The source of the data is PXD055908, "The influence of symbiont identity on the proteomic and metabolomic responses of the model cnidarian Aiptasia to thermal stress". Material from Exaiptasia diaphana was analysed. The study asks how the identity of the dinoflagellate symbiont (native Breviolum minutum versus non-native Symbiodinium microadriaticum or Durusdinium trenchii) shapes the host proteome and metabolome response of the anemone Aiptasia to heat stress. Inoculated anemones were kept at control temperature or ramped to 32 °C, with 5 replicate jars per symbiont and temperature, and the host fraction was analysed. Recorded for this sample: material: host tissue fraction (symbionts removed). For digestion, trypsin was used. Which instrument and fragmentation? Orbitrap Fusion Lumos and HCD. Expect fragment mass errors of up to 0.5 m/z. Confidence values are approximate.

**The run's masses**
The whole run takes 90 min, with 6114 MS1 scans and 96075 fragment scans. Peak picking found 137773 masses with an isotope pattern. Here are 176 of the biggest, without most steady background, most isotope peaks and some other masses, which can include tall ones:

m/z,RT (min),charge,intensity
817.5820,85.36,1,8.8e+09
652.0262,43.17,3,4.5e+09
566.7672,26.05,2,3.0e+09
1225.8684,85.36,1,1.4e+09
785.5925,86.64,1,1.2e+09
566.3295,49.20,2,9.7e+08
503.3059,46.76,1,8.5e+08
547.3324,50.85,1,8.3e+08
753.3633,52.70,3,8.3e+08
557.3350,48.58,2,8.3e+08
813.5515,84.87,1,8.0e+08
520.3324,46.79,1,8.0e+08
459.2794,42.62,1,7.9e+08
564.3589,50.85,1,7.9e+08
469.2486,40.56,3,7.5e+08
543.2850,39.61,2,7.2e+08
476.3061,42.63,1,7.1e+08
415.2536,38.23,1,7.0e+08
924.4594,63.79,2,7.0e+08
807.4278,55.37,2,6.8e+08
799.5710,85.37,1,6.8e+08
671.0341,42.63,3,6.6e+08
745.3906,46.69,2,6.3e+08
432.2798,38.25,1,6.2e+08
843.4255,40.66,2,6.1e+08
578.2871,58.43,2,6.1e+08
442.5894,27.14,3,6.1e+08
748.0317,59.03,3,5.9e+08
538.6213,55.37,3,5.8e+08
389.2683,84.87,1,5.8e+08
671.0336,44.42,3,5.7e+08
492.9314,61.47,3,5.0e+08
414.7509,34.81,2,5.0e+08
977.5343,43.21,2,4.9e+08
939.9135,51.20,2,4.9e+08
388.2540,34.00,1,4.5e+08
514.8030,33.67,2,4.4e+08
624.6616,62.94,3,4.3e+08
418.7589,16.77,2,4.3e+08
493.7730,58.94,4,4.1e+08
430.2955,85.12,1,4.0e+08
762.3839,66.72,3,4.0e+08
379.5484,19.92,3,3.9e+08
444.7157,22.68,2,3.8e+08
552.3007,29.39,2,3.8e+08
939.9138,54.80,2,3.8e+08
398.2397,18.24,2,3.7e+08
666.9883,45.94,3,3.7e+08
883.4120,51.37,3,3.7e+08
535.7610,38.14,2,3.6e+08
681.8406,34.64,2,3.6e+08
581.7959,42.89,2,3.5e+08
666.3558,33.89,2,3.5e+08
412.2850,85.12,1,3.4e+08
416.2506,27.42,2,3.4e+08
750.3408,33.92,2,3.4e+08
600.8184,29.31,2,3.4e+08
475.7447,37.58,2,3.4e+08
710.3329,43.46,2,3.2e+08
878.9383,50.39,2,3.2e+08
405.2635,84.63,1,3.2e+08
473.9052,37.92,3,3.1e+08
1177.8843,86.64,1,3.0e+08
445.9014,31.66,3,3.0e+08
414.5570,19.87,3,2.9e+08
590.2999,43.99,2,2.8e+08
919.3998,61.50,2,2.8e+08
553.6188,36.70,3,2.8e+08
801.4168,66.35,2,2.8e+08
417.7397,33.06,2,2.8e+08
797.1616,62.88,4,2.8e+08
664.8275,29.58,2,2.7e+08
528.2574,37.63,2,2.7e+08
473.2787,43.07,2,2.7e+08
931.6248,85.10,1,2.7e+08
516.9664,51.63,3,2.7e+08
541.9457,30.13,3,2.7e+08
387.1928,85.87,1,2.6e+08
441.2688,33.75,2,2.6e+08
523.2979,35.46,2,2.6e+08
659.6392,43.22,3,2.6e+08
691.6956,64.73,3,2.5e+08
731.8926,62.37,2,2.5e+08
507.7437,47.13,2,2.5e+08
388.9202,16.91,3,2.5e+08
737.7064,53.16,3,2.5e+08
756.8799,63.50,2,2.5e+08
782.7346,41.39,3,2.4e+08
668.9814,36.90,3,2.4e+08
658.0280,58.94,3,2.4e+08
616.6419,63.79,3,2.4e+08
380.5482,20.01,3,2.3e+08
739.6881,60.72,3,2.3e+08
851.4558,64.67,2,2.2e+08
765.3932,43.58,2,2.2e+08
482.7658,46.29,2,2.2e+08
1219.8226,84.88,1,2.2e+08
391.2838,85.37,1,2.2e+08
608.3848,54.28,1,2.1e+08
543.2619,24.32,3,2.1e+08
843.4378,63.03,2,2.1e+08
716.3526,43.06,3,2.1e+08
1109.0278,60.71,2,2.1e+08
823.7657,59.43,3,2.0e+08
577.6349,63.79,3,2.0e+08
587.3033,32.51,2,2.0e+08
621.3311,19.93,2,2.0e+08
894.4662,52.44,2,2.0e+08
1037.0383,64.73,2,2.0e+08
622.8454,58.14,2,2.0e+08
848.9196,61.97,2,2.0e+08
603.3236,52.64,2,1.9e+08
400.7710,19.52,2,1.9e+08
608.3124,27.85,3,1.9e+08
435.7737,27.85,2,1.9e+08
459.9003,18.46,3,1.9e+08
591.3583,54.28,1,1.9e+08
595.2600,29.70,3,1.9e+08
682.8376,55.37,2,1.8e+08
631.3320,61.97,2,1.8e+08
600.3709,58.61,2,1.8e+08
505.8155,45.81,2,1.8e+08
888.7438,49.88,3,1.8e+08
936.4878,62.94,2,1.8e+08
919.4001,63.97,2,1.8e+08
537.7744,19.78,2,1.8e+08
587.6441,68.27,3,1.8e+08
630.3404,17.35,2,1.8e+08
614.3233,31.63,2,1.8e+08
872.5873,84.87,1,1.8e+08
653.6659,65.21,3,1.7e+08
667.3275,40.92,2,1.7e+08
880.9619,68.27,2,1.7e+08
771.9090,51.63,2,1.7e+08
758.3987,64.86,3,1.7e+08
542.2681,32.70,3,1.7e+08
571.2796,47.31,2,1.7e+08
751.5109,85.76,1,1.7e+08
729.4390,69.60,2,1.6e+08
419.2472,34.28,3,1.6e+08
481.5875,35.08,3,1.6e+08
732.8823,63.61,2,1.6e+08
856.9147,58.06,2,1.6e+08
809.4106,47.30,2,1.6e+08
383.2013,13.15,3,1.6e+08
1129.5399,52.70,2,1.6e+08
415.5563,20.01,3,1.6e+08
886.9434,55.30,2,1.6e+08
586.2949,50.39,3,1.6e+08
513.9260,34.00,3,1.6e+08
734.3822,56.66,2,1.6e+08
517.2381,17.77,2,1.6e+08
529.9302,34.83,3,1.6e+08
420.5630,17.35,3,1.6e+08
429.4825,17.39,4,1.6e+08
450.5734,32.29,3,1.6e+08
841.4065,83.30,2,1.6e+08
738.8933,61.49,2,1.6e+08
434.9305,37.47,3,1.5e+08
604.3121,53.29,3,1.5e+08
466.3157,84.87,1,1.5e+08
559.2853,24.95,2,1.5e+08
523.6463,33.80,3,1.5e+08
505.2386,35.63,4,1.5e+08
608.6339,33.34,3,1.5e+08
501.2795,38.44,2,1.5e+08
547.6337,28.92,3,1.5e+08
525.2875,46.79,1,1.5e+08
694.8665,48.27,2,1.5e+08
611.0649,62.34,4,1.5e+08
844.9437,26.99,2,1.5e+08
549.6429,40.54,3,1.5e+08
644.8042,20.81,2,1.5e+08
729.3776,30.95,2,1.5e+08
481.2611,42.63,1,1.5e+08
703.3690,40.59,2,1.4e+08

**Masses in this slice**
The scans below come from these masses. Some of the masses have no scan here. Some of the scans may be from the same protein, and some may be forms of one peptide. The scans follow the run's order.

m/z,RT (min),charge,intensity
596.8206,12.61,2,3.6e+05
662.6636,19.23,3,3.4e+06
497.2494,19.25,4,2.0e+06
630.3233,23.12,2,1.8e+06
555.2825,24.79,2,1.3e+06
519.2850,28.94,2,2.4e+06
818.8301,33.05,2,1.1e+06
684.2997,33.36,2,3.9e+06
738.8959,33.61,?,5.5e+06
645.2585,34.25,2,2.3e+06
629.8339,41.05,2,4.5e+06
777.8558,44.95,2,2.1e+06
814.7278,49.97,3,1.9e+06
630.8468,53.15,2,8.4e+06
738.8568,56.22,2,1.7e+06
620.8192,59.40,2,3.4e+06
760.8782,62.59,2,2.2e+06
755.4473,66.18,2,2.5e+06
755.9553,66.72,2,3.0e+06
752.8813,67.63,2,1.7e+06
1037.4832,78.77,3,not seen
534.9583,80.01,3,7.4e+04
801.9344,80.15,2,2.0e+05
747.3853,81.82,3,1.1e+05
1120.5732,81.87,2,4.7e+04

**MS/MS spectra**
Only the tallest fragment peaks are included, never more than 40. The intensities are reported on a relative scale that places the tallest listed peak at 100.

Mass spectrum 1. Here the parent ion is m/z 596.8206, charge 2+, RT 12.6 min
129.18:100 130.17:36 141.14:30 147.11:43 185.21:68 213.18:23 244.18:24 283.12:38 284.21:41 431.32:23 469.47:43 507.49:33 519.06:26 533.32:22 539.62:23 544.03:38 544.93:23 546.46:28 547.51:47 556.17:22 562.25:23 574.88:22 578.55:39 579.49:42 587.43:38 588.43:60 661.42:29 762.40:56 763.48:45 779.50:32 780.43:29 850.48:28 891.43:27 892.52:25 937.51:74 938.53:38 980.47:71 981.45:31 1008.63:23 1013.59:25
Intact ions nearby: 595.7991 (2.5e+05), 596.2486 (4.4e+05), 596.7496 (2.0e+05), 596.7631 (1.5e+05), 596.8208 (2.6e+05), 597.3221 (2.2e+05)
Likeliest peptide: VGVSAC(+57.02)SGVTKK
ID confidence: 99%
Fragment annotation: a2 at 129.18 | y1 at 147.11 | y9++ at 469.47 | y10++ at 519.06 | y11++ at 547.51 | b7 at 661.42 | y7 at 779.50 | y8 at 850.48 | y9 at 937.51 | y9 13C at 938.53

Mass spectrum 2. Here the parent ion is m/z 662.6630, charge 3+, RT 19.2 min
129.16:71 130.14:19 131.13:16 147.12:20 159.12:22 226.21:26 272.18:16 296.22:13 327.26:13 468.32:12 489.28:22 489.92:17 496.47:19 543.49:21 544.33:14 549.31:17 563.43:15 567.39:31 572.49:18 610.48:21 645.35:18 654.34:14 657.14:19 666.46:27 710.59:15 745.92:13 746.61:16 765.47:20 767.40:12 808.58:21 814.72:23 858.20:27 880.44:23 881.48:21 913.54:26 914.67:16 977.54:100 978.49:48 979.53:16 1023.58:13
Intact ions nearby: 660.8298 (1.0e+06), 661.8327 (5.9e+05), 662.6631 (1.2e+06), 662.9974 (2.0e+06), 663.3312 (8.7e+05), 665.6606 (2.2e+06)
Likeliest peptide: SALSHAVTNKPDSDESSLK
ID confidence: 99%
Fragment annotation: y1-H2O at 129.16 | y1 at 147.12 | b2 at 159.12 | b3 at 272.18 | a5 or y13-H2O+++ at 468.32 | y9++ at 489.28 | b10-H2O++ or b5 at 496.47 | y15+++ at 543.49 | b6-H2O at 549.31 | y5 at 563.43 | b6 at 567.39 | y16+++ at 572.49 | y11++ at 610.48 | parent-H2O+++ at 657.14 | b7 at 666.46 | y13++ at 710.59 | y14++ at 745.92 | y7 at 765.47 | b8 at 767.40 | y15++ at 814.72 | y16++ at 858.20 | y8 at 880.44 | y9 at 977.54 | y9 13C at 978.49

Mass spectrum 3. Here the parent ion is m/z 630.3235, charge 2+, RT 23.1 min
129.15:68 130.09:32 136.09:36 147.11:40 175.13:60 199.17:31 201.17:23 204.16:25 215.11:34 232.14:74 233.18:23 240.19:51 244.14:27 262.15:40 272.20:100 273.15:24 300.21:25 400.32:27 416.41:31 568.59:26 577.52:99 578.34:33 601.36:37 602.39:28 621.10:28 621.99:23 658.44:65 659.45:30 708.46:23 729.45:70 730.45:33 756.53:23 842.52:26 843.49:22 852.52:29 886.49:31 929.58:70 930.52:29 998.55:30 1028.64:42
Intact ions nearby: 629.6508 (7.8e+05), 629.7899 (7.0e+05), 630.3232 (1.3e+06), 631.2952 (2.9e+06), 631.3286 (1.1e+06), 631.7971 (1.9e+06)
Likeliest peptide: AC(+57.02)VSLAGPTQAGK
ID confidence: 99%
Fragment annotation: y1-H2O at 129.15 | y1 at 147.11 | y2 or a2 at 204.16 | b2 at 232.14 | b4-H2O at 400.32 | y6 at 601.36 | b6 at 602.39 | y7 at 658.44 | y8 at 729.45 | y8 13C at 730.45 | b8 at 756.53 | y9 at 842.52 | y10 at 929.58 | y10 13C at 930.52 | y11 at 1028.64

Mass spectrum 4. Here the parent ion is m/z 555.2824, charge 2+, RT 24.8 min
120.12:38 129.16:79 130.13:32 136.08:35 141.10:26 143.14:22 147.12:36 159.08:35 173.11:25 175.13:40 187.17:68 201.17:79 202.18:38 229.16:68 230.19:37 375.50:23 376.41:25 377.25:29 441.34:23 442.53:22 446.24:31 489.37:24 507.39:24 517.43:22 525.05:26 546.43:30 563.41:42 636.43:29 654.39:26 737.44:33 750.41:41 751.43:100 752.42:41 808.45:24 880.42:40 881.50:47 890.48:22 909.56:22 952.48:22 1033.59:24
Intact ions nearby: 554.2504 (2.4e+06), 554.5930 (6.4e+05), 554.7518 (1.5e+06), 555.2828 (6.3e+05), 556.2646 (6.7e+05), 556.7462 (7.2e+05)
Likeliest peptide: LSTATFNEAR
ID confidence: 99%
Fragment annotation: Imm-F at 120.12 | a2 at 173.11 | y1 at 175.13 | b2 at 201.17 | y3 at 375.50 | y4 at 489.37 | parent-H2O++ at 546.43 | y5 at 636.43 | y6 at 737.44 | y7 at 808.45 | y8 at 909.56

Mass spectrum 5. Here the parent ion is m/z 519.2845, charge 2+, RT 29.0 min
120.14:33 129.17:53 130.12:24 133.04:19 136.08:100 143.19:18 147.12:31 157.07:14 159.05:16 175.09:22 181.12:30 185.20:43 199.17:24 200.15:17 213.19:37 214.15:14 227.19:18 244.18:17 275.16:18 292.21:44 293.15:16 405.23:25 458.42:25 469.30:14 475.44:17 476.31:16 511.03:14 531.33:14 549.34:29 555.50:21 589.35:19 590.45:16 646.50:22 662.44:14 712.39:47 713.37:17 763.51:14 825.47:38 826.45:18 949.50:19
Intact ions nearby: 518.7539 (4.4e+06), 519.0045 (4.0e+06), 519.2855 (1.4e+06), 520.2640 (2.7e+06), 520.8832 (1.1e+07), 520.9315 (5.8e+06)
Likeliest peptide: VLLYGTTDR
ID confidence: 90%
Fragment annotation: Imm-Y at 136.08 | y1-H2O at 157.07 | y1 at 175.09 | a2 at 185.20 | b2 at 213.19 | y5++ at 275.16 | y5-H2O at 531.33 | y5 at 549.34 | y6 at 712.39 | y6 13C at 713.37 | y7 at 825.47 | y7 13C at 826.45

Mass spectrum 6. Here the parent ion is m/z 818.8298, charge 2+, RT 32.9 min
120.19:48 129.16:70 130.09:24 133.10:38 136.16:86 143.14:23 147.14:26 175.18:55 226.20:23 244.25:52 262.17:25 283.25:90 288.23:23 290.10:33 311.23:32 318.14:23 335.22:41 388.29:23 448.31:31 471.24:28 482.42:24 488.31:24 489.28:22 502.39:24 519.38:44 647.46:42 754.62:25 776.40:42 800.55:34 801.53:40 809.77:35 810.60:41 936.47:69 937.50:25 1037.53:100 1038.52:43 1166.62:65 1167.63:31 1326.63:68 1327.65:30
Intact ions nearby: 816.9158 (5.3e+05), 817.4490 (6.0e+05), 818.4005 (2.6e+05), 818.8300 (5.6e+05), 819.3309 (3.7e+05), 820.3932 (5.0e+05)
Likeliest peptide: YFC(+57.02)ETC(+57.02)EQAIC(+57.02)R
ID confidence: 99%
Fragment annotation: Imm-F at 120.19 | y1 at 175.18 | a2 at 283.25 | b2 at 311.23 | y2-NH3 at 318.14 | y2 at 335.22 | y3 at 448.31 | b3 at 471.24 | y4-NH3 at 502.39 | y4 at 519.38 | y5 at 647.46 | y6 at 776.40 | parent-H2O++ at 809.77 | y7 at 936.47 | y7 13C at 937.50 | y8 at 1037.53 | y8 13C at 1038.52 | y9 at 1166.62 | y9 13C at 1167.63 | y10 at 1326.63 | y10 13C at 1327.65

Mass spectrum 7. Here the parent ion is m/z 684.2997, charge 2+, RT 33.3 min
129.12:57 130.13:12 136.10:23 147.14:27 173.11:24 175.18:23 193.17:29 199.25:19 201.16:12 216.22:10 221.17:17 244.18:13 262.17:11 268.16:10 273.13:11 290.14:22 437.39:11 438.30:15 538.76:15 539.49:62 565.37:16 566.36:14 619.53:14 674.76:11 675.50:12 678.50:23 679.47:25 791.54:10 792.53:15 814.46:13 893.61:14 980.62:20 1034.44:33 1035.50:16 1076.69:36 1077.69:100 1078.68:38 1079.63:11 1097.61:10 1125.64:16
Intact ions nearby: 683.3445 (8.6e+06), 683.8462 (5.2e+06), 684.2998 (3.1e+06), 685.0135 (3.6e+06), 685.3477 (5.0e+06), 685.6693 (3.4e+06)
Likeliest peptide: GYLGYDC(+57.02)TYQK
ID confidence: 99%
Fragment annotation: y1-H2O at 129.12 | Imm-Y at 136.10 | y1 at 147.14 | a2 at 193.17 | b2 at 221.17 | y3 at 438.30 | y4 at 539.49 | parent-H2O++ at 675.50 | y6 at 814.46 | y8 at 1034.44 | y8 13C at 1035.50

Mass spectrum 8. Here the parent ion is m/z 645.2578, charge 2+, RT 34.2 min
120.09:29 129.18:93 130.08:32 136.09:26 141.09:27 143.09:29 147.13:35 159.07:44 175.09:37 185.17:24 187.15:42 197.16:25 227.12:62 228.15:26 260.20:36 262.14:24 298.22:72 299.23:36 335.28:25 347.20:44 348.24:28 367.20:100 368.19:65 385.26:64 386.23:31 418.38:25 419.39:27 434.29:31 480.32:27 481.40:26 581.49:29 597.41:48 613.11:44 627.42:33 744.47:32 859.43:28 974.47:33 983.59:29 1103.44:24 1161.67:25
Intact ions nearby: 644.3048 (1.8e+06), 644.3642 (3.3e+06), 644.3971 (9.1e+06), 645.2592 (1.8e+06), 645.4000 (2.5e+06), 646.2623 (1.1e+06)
Likeliest peptide: GEEDDFYVC(+57.02)R
ID confidence: 99%
Fragment annotation: Imm-F at 120.09 | Imm-Y at 136.09 | a2 at 159.07 | y1 at 175.09 | b2 at 187.15 | b3-H2O at 298.22 | y2 at 335.28 | y3 at 434.29 | y4 at 597.41 | y5 at 744.47 | y6 at 859.43 | y7 at 974.47 | y8 at 1103.44

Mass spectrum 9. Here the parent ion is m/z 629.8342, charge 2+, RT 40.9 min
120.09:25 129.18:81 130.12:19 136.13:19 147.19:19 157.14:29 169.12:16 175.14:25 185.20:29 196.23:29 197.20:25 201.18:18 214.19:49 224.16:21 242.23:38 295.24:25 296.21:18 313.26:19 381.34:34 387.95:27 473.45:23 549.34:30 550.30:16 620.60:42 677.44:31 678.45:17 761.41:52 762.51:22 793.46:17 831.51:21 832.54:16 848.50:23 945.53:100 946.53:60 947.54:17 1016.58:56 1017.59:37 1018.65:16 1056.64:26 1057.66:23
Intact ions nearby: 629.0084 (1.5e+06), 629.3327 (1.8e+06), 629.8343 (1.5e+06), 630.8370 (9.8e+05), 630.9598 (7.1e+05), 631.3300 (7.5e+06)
Likeliest peptide: QIAPSPDAFVGR isolated at M+1
ID confidence: 99%
Fragment annotation: Imm-F at 120.09 | y1-H2O at 157.14 | y1 at 175.14 | a2 or y2-H2O at 214.19 | b2-H2O at 224.16 | b2 at 242.23 | b3-H2O at 295.24 | b3 at 313.26 | y7++ at 381.34 | y9++ at 473.45 | y5 at 549.34 | parent-H2O++ at 620.60 | y7 at 761.41 | y7 13C at 762.51 | y8-NH3 at 831.51 | y8 at 848.50 | y9 at 945.53 | y9 13C at 946.53 | y10 at 1016.58 | y10 13C at 1017.59

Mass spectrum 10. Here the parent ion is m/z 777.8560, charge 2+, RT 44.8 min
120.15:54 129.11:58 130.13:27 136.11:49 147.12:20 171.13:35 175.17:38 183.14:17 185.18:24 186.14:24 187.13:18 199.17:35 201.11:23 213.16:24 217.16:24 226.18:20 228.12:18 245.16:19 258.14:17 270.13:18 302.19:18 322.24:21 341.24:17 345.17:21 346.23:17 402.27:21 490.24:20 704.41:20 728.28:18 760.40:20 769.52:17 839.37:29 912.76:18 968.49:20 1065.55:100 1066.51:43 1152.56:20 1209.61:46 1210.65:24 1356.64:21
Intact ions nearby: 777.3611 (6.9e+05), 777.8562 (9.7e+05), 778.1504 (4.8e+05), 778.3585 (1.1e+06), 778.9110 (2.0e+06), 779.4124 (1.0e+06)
Likeliest peptide: TPFGSPEEATSEFR
ID confidence: 99%
Fragment annotation: Imm-F at 120.15 | a2 at 171.13 | y1 at 175.17 | b2 at 199.17 | y2 at 322.24 | b3 at 346.23 | b5 at 490.24 | y7 at 839.37 | y8 at 968.49 | y9 at 1065.55 | y9 13C at 1066.51 | y10 at 1152.56 | y11 at 1209.61 | y11 13C at 1210.65 | y12 at 1356.64

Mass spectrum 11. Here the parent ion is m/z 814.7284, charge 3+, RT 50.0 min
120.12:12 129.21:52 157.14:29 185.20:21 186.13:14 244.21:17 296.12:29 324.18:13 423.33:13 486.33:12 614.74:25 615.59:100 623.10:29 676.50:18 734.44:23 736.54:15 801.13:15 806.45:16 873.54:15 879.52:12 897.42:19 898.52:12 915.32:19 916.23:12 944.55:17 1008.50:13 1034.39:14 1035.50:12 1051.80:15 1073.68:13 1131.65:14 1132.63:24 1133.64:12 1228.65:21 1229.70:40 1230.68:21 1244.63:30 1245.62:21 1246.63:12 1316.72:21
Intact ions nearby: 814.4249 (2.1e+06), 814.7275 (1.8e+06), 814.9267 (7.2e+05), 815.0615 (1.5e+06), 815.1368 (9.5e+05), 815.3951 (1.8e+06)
Likeliest peptide: GVSPSSVDIEGGIPLHYAAC(+57.02)NGNK
ID confidence: 90%
Fragment annotation: a2 or y1-H2O at 129.21 | b2 at 157.14 | b3 at 244.21 | b10++ at 486.33 | y11++ at 623.10 | y7 at 734.44 | y14++ at 736.54 | y15++ at 801.13 | y8-H2O at 879.52 | y8 at 897.42 | y8 13C at 898.52 | y17++ at 915.32 | y9 at 1034.39 | y9 13C at 1035.50 | y20++ at 1051.80 | y11 at 1244.63 | y11 13C at 1245.62

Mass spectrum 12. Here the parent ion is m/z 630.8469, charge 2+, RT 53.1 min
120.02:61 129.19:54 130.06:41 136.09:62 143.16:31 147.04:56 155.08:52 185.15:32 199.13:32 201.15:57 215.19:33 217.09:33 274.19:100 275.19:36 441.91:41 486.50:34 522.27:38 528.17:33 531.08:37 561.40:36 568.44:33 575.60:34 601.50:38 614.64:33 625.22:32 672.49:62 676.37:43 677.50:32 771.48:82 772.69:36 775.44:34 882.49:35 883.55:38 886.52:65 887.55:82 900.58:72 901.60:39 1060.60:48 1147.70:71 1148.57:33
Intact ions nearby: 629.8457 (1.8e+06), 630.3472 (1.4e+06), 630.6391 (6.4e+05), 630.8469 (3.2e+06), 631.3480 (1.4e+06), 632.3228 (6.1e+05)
Likeliest peptide: ISC(+57.02)EVADILIK
ID confidence: 99%
Fragment annotation: y1 at 147.04 | b2 at 201.15 | y4 at 486.50 | y9++ at 531.08 | y5 at 601.50 | y6 at 672.49 | y7 at 771.48 | b7 at 775.44 | y8 at 900.58 | y8 13C at 901.60 | y9 at 1060.60 | y10 at 1147.70 | y10 13C at 1148.57

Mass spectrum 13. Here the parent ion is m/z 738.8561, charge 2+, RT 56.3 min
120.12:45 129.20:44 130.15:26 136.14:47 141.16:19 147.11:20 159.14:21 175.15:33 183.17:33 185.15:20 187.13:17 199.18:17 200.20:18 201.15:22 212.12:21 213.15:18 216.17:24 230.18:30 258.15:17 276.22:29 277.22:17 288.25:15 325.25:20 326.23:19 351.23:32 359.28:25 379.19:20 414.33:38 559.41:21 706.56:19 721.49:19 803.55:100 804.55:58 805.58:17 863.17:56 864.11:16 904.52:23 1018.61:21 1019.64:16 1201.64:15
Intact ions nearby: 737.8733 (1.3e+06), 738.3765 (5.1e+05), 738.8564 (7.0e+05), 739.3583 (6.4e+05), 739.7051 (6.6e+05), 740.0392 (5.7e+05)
Likeliest peptide: DNNDNTPFSLAIR
ID confidence: 99%
Fragment annotation: Imm-F at 120.12 | y1 at 175.15 | b2-H2O at 212.12 | b2 at 230.18 | y2 at 288.25 | y3 at 359.28 | y5 at 559.41 | y6 at 706.56 | y7 at 803.55 | y7 13C at 804.55 | y8 at 904.52 | y9 at 1018.61 | y9 13C at 1019.64

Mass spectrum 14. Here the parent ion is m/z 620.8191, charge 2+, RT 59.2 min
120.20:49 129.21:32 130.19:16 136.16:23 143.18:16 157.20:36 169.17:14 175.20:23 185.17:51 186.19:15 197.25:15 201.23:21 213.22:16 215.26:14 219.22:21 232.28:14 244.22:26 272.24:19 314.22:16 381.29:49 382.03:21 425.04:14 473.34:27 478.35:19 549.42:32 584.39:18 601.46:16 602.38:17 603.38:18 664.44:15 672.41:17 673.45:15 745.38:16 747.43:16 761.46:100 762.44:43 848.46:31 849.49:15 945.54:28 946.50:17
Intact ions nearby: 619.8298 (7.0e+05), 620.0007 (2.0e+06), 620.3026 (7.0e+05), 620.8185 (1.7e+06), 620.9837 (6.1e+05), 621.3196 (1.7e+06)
Likeliest peptide: (-17.03)-QIAPSPDAFVGR
ID confidence: 99%
Fragment annotation: Imm-F at 120.20 | y1-H2O at 157.20 | y1 at 175.20 | a2 at 197.25 | y2-NH3 at 215.26 | y2 at 232.28 | y3-NH3 at 314.22 | y7++ at 381.29 | y8++ at 425.04 | y9++ at 473.34 | y4 at 478.35 | y5 at 549.42 | y6 at 664.44 | b8-H2O at 745.38 | y7 at 761.46 | y7 13C at 762.44 | y8 at 848.46 | y8 13C at 849.49 | y9 at 945.54 | y9 13C at 946.50

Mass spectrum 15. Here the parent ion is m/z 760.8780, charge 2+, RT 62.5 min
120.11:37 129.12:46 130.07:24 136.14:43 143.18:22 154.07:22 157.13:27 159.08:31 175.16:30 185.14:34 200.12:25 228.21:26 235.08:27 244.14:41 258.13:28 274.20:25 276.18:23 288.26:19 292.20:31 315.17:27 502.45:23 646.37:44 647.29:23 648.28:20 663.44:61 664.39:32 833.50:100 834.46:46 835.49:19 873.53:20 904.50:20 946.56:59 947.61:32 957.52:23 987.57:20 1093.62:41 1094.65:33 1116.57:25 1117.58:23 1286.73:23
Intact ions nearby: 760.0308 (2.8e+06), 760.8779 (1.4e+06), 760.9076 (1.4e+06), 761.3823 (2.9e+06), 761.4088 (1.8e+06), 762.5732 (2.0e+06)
Likeliest peptide: SM(+15.99)GLENIEELIEK
ID confidence: 99%
Fragment annotation: y1-H2O at 129.12 | b2 at 235.08 | y2-H2O at 258.13 | b3-H2O at 274.20 | y2 at 276.18 | b3 at 292.20 | y4 at 502.45 | y7 at 873.53 | y8 at 987.57 | y9 at 1116.57 | y11 at 1286.73

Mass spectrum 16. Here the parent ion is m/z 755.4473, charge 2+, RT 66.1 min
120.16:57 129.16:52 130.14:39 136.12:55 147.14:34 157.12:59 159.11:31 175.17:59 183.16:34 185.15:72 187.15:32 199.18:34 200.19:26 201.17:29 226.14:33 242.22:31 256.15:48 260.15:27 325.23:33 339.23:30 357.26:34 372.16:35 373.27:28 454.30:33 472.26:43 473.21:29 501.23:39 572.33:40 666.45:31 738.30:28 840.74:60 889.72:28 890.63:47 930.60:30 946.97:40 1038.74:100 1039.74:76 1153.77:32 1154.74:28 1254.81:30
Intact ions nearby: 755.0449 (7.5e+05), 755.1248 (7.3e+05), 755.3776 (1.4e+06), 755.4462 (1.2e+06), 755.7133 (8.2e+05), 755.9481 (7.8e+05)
Likeliest peptide: SPATDPLTLQLLLK
ID confidence: 99%
Fragment annotation: y1-H2O at 129.16 | y1 at 147.14 | a2 at 157.12 | b2 at 185.15 | y2-H2O at 242.22 | b3 at 256.15 | y2 at 260.15 | b4-H2O at 339.23 | b4 at 357.26 | b5-H2O at 454.30 | b5 at 472.26 | y9 at 1038.74 | y9 13C at 1039.74 | y10 at 1153.77 | y10 13C at 1154.74 | y11 at 1254.81

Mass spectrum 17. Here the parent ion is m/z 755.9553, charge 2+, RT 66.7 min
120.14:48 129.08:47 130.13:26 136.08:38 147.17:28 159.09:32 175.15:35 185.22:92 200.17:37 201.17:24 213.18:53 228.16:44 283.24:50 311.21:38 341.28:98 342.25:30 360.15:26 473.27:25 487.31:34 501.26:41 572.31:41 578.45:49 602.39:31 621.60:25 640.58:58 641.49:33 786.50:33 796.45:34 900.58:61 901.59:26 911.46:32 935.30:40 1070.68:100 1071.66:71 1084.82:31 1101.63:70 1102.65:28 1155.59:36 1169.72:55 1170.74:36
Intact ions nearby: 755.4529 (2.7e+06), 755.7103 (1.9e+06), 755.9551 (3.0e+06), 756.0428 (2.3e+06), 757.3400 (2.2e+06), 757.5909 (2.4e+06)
Likeliest peptide: IVQVGLNALDNILK isolated at M+1
ID confidence: 99%
Fragment annotation: y1-H2O at 129.08 | y1 at 147.17 | a2 at 185.22 | b2 at 213.18 | b3 at 341.28 | y4 at 487.31 | y5 at 602.39 | y7 at 786.50 | y8 at 900.58 | y8 13C at 901.59 | y10 at 1070.68 | y10 13C at 1071.66 | y11 at 1169.72 | y11 13C at 1170.74

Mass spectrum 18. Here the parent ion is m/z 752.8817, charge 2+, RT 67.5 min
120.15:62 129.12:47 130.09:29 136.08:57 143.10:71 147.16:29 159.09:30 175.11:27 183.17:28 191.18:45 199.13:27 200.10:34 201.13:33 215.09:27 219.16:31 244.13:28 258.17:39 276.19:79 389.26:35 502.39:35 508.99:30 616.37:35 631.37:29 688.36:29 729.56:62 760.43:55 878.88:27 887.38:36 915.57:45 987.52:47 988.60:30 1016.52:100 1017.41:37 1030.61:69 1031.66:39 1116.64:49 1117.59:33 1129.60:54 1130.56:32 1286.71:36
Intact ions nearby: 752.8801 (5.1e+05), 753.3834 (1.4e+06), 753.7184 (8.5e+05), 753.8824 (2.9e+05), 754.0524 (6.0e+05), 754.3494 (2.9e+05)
Compared with scan 15, this peptide measures about 15.99 Da lighter. Recurring here: that scan's y4, y8, y9 and y11. Shifted by that mass: that scan's b2 to 219.16.
Likeliest peptide: SMGLENIEELIEK
ID confidence: 99%
Fragment annotation: y1-H2O at 129.12 | y1 at 147.16 | a2 at 191.18 | b2 at 219.16 | b3-H2O at 258.17 | y2 or b3 at 276.19 | y3 or b4 at 389.26 | y4 at 502.39 | y5 at 631.37 | y6 at 760.43 | y8 at 987.52 | y8 13C at 988.60 | y9 at 1116.64 | y9 13C at 1117.59 | y11 at 1286.71

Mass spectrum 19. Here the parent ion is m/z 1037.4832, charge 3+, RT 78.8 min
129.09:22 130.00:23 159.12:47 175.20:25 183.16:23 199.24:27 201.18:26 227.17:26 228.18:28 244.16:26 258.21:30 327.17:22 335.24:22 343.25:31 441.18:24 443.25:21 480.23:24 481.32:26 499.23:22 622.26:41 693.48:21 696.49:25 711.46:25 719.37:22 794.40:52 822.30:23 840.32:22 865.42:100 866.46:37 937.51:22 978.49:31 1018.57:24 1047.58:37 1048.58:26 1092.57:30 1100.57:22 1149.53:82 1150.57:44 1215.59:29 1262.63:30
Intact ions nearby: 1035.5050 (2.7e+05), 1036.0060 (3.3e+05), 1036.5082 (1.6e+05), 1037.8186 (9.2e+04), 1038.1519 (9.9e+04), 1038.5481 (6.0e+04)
Likeliest peptide: LLESTYDDVQEQAVWALGNIAGDSAEC(+57.02)R
ID confidence: 90%
Fragment annotation: Imm-W at 159.12 | y1 at 175.20 | a2 at 199.24 | b2 at 227.17 | y2 at 335.24 | b4 at 443.25 | y5 at 622.26 | b12++ at 711.46 | y6-H2O at 719.37 | y7 at 794.40 | b7 at 822.30 | y8 at 865.42 | y8 13C at 866.46 | b8 at 937.51 | y9 at 978.49 | b9-H2O at 1018.57 | y10 at 1092.57 | y11 at 1149.53 | y11 13C at 1150.57 | y12 at 1262.63

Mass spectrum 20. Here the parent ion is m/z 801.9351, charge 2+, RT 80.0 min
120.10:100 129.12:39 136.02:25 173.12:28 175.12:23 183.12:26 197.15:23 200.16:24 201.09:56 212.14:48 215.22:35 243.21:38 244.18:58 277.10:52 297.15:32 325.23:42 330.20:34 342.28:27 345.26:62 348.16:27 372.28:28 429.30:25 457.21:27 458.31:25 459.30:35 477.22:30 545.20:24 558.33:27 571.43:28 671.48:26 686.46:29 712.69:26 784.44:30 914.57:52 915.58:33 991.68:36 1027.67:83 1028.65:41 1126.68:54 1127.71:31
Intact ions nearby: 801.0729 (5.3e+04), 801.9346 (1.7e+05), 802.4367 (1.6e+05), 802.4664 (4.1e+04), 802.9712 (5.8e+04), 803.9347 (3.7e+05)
Likeliest peptide: EAFEVLLDDIITPK
ID confidence: 99%
Fragment annotation: Imm-F at 120.10 | y1-H2O at 129.12 | a2 at 173.12 | b2-H2O at 183.12 | b2 at 201.09 | y2 at 244.18 | b3-H2O at 330.20 | y3 at 345.26 | b3 at 348.16 | y4 at 458.31 | b4-H2O at 459.30 | b4 at 477.22 | b5-H2O at 558.33 | y5 at 571.43 | b6-H2O at 671.48 | y6 at 686.46 | b7-H2O or y7-NH3 at 784.44 | y8 at 914.57 | y8 13C at 915.58 | y9 at 1027.67 | y9 13C at 1028.65 | y10 at 1126.68 | y10 13C at 1127.71

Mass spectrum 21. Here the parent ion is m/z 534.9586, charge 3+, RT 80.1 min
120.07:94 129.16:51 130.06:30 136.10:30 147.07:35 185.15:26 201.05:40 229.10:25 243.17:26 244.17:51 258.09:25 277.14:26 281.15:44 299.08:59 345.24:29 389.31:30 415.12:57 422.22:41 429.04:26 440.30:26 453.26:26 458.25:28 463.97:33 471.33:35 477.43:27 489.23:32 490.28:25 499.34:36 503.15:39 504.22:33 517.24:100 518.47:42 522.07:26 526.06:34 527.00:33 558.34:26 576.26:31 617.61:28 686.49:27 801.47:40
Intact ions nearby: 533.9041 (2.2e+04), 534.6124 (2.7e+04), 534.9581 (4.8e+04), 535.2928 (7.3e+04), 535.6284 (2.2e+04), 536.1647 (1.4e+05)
Same neutral mass as scan 20, in a different charge state and at about the same time. Recurring here: scan 20's b2, y2, y3, y4 and y6.
Likeliest peptide: EAFEVLLDDIITPK
ID confidence: 99%
Fragment annotation: Imm-F at 120.07 | y1-H2O at 129.16 | y1 at 147.07 | b2 at 201.05 | y2 at 244.17 | y3 at 345.24 | y4-H2O at 440.30 | y4 at 458.25 | b9++ at 517.24 | b5-H2O at 558.34 | b5 at 576.26 | y6 at 686.49 | y7 at 801.47

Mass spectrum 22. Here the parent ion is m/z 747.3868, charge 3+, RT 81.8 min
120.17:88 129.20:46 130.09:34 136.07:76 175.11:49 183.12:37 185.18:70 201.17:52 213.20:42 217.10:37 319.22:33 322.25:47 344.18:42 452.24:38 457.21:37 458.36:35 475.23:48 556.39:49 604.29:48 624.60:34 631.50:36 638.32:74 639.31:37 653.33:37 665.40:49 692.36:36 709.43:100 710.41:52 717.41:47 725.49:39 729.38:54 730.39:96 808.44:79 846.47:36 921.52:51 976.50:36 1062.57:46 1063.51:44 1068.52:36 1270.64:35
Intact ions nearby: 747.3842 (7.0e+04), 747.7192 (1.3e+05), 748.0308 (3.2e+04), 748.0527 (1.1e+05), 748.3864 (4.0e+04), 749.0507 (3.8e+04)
Likeliest peptide: VLEDVPVM(+15.99)ATTFLVAWYNR
ID confidence: 99%
Fragment annotation: Imm-F at 120.17 | Imm-Y at 136.07 | y1 at 175.11 | a2 at 185.18 | b2 at 213.20 | y3 at 452.24 | b4 at 457.21 | b5 at 556.39 | y4 at 638.32 | y4 13C at 639.31 | b6 at 653.33 | y5 at 709.43 | y5 13C at 710.41 | y6 at 808.44 | y7 at 921.52 | b17++ at 976.50 | y8 at 1068.52 | y10 at 1270.64

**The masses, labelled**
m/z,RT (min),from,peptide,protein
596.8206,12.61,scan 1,VGVSAC(+57.02)SGVTKK,MACPF domain-containing protein (A0A913X026)
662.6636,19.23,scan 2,SALSHAVTNKPDSDESSLK,Poly [ADP-ribose] polymerase (A0A913YTP7)
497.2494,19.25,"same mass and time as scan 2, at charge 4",SALSHAVTNKPDSDESSLK,Poly [ADP-ribose] polymerase (A0A913YTP7)
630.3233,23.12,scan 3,AC(+57.02)VSLAGPTQAGK,MACPF domain-containing protein (A0A913X026)
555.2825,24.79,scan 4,LSTATFNEAR,Poly [ADP-ribose] polymerase (A0A913YTP7)
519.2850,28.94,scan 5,VLLYGTTDR,Poly [ADP-ribose] polymerase (A0A913YTP7)
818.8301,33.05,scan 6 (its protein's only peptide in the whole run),YFC(+57.02)ETC(+57.02)EQAIC(+57.02)R,E3 ubiquitin-protein ligase TRIM71-like (A0A913YD52) (rests on one peptide)
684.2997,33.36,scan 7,GYLGYDC(+57.02)TYQK,MACPF domain-containing protein (A0A913X026)
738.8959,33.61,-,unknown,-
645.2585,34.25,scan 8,GEEDDFYVC(+57.02)R,Poly [ADP-ribose] polymerase (A0A913YTP7)
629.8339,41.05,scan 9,QIAPSPDAFVGR isolated at M+1,Glycine cleavage system P-protein N-terminal domain-containing protein (A0A913X937)
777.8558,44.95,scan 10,TPFGSPEEATSEFR,Poly [ADP-ribose] polymerase (A0A913YTP7)
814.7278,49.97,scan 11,GVSPSSVDIEGGIPLHYAAC(+57.02)NGNK,Poly [ADP-ribose] polymerase (A0A913YTP7)
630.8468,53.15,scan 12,ISC(+57.02)EVADILIK,Poly [ADP-ribose] polymerase (A0A913YTP7)
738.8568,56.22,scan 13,DNNDNTPFSLAIR,Poly [ADP-ribose] polymerase (A0A913YTP7)
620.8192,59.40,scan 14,(-17.03)-QIAPSPDAFVGR,Glycine cleavage system P-protein N-terminal domain-containing protein (A0A913X937)
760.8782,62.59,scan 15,SM(+15.99)GLENIEELIEK,Glycine cleavage system P-protein N-terminal domain-containing protein (A0A913X937)
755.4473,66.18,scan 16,SPATDPLTLQLLLK,Poly [ADP-ribose] polymerase (A0A913YTP7)
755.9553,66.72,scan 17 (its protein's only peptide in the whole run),IVQVGLNALDNILK isolated at M+1,Importin subunit alpha (A0A913XZG5) (rests on one peptide)
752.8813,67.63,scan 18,SMGLENIEELIEK,Glycine cleavage system P-protein N-terminal domain-containing protein (A0A913X937)
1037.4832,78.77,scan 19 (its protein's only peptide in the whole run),LLESTYDDVQEQAVWALGNIAGDSAEC(+57.02)R,Importin subunit alpha (A0A913XZG5) (rests on one peptide)
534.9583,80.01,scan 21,EAFEVLLDDIITPK,Poly [ADP-ribose] polymerase (A0A913YTP7)
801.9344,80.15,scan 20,EAFEVLLDDIITPK,Poly [ADP-ribose] polymerase (A0A913YTP7)
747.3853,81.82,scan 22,VLEDVPVM(+15.99)ATTFLVAWYNR,Poly [ADP-ribose] polymerase (A0A913YTP7)
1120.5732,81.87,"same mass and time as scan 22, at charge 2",VLEDVPVM(+15.99)ATTFLVAWYNR,Poly [ADP-ribose] polymerase (A0A913YTP7)

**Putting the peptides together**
- Scans 1, 3 and 7: 3 peptides of MACPF domain-containing protein (A0A913X026). These scans cover residues 251-275 and 358-368 of its 515 residues.
- Scans 2, 4, 5, 8, 10, 11, 12, 13, 16, 20, 21 and 22: 11 peptides of Poly [ADP-ribose] polymerase (A0A913YTP7). These scans cover residues 150-178, 397-410, 1035-1045, 1351-1364, 1458-1476, 1619-1631, 1780-1803, 1921-1929, 2148-2161 and 2256-2265 of its 2587 residues.
- Scans 9, 14, 15 and 18: 2 peptides of Glycine cleavage system P-protein N-terminal domain-containing protein (A0A913X937). These scans cover residues 45-56 and 71-83 of its 125 residues.
- Scans 17 and 19: 2 peptides of Importin subunit alpha (A0A913XZG5). These scans cover residues 165-192 and 427-440 of its 527 residues.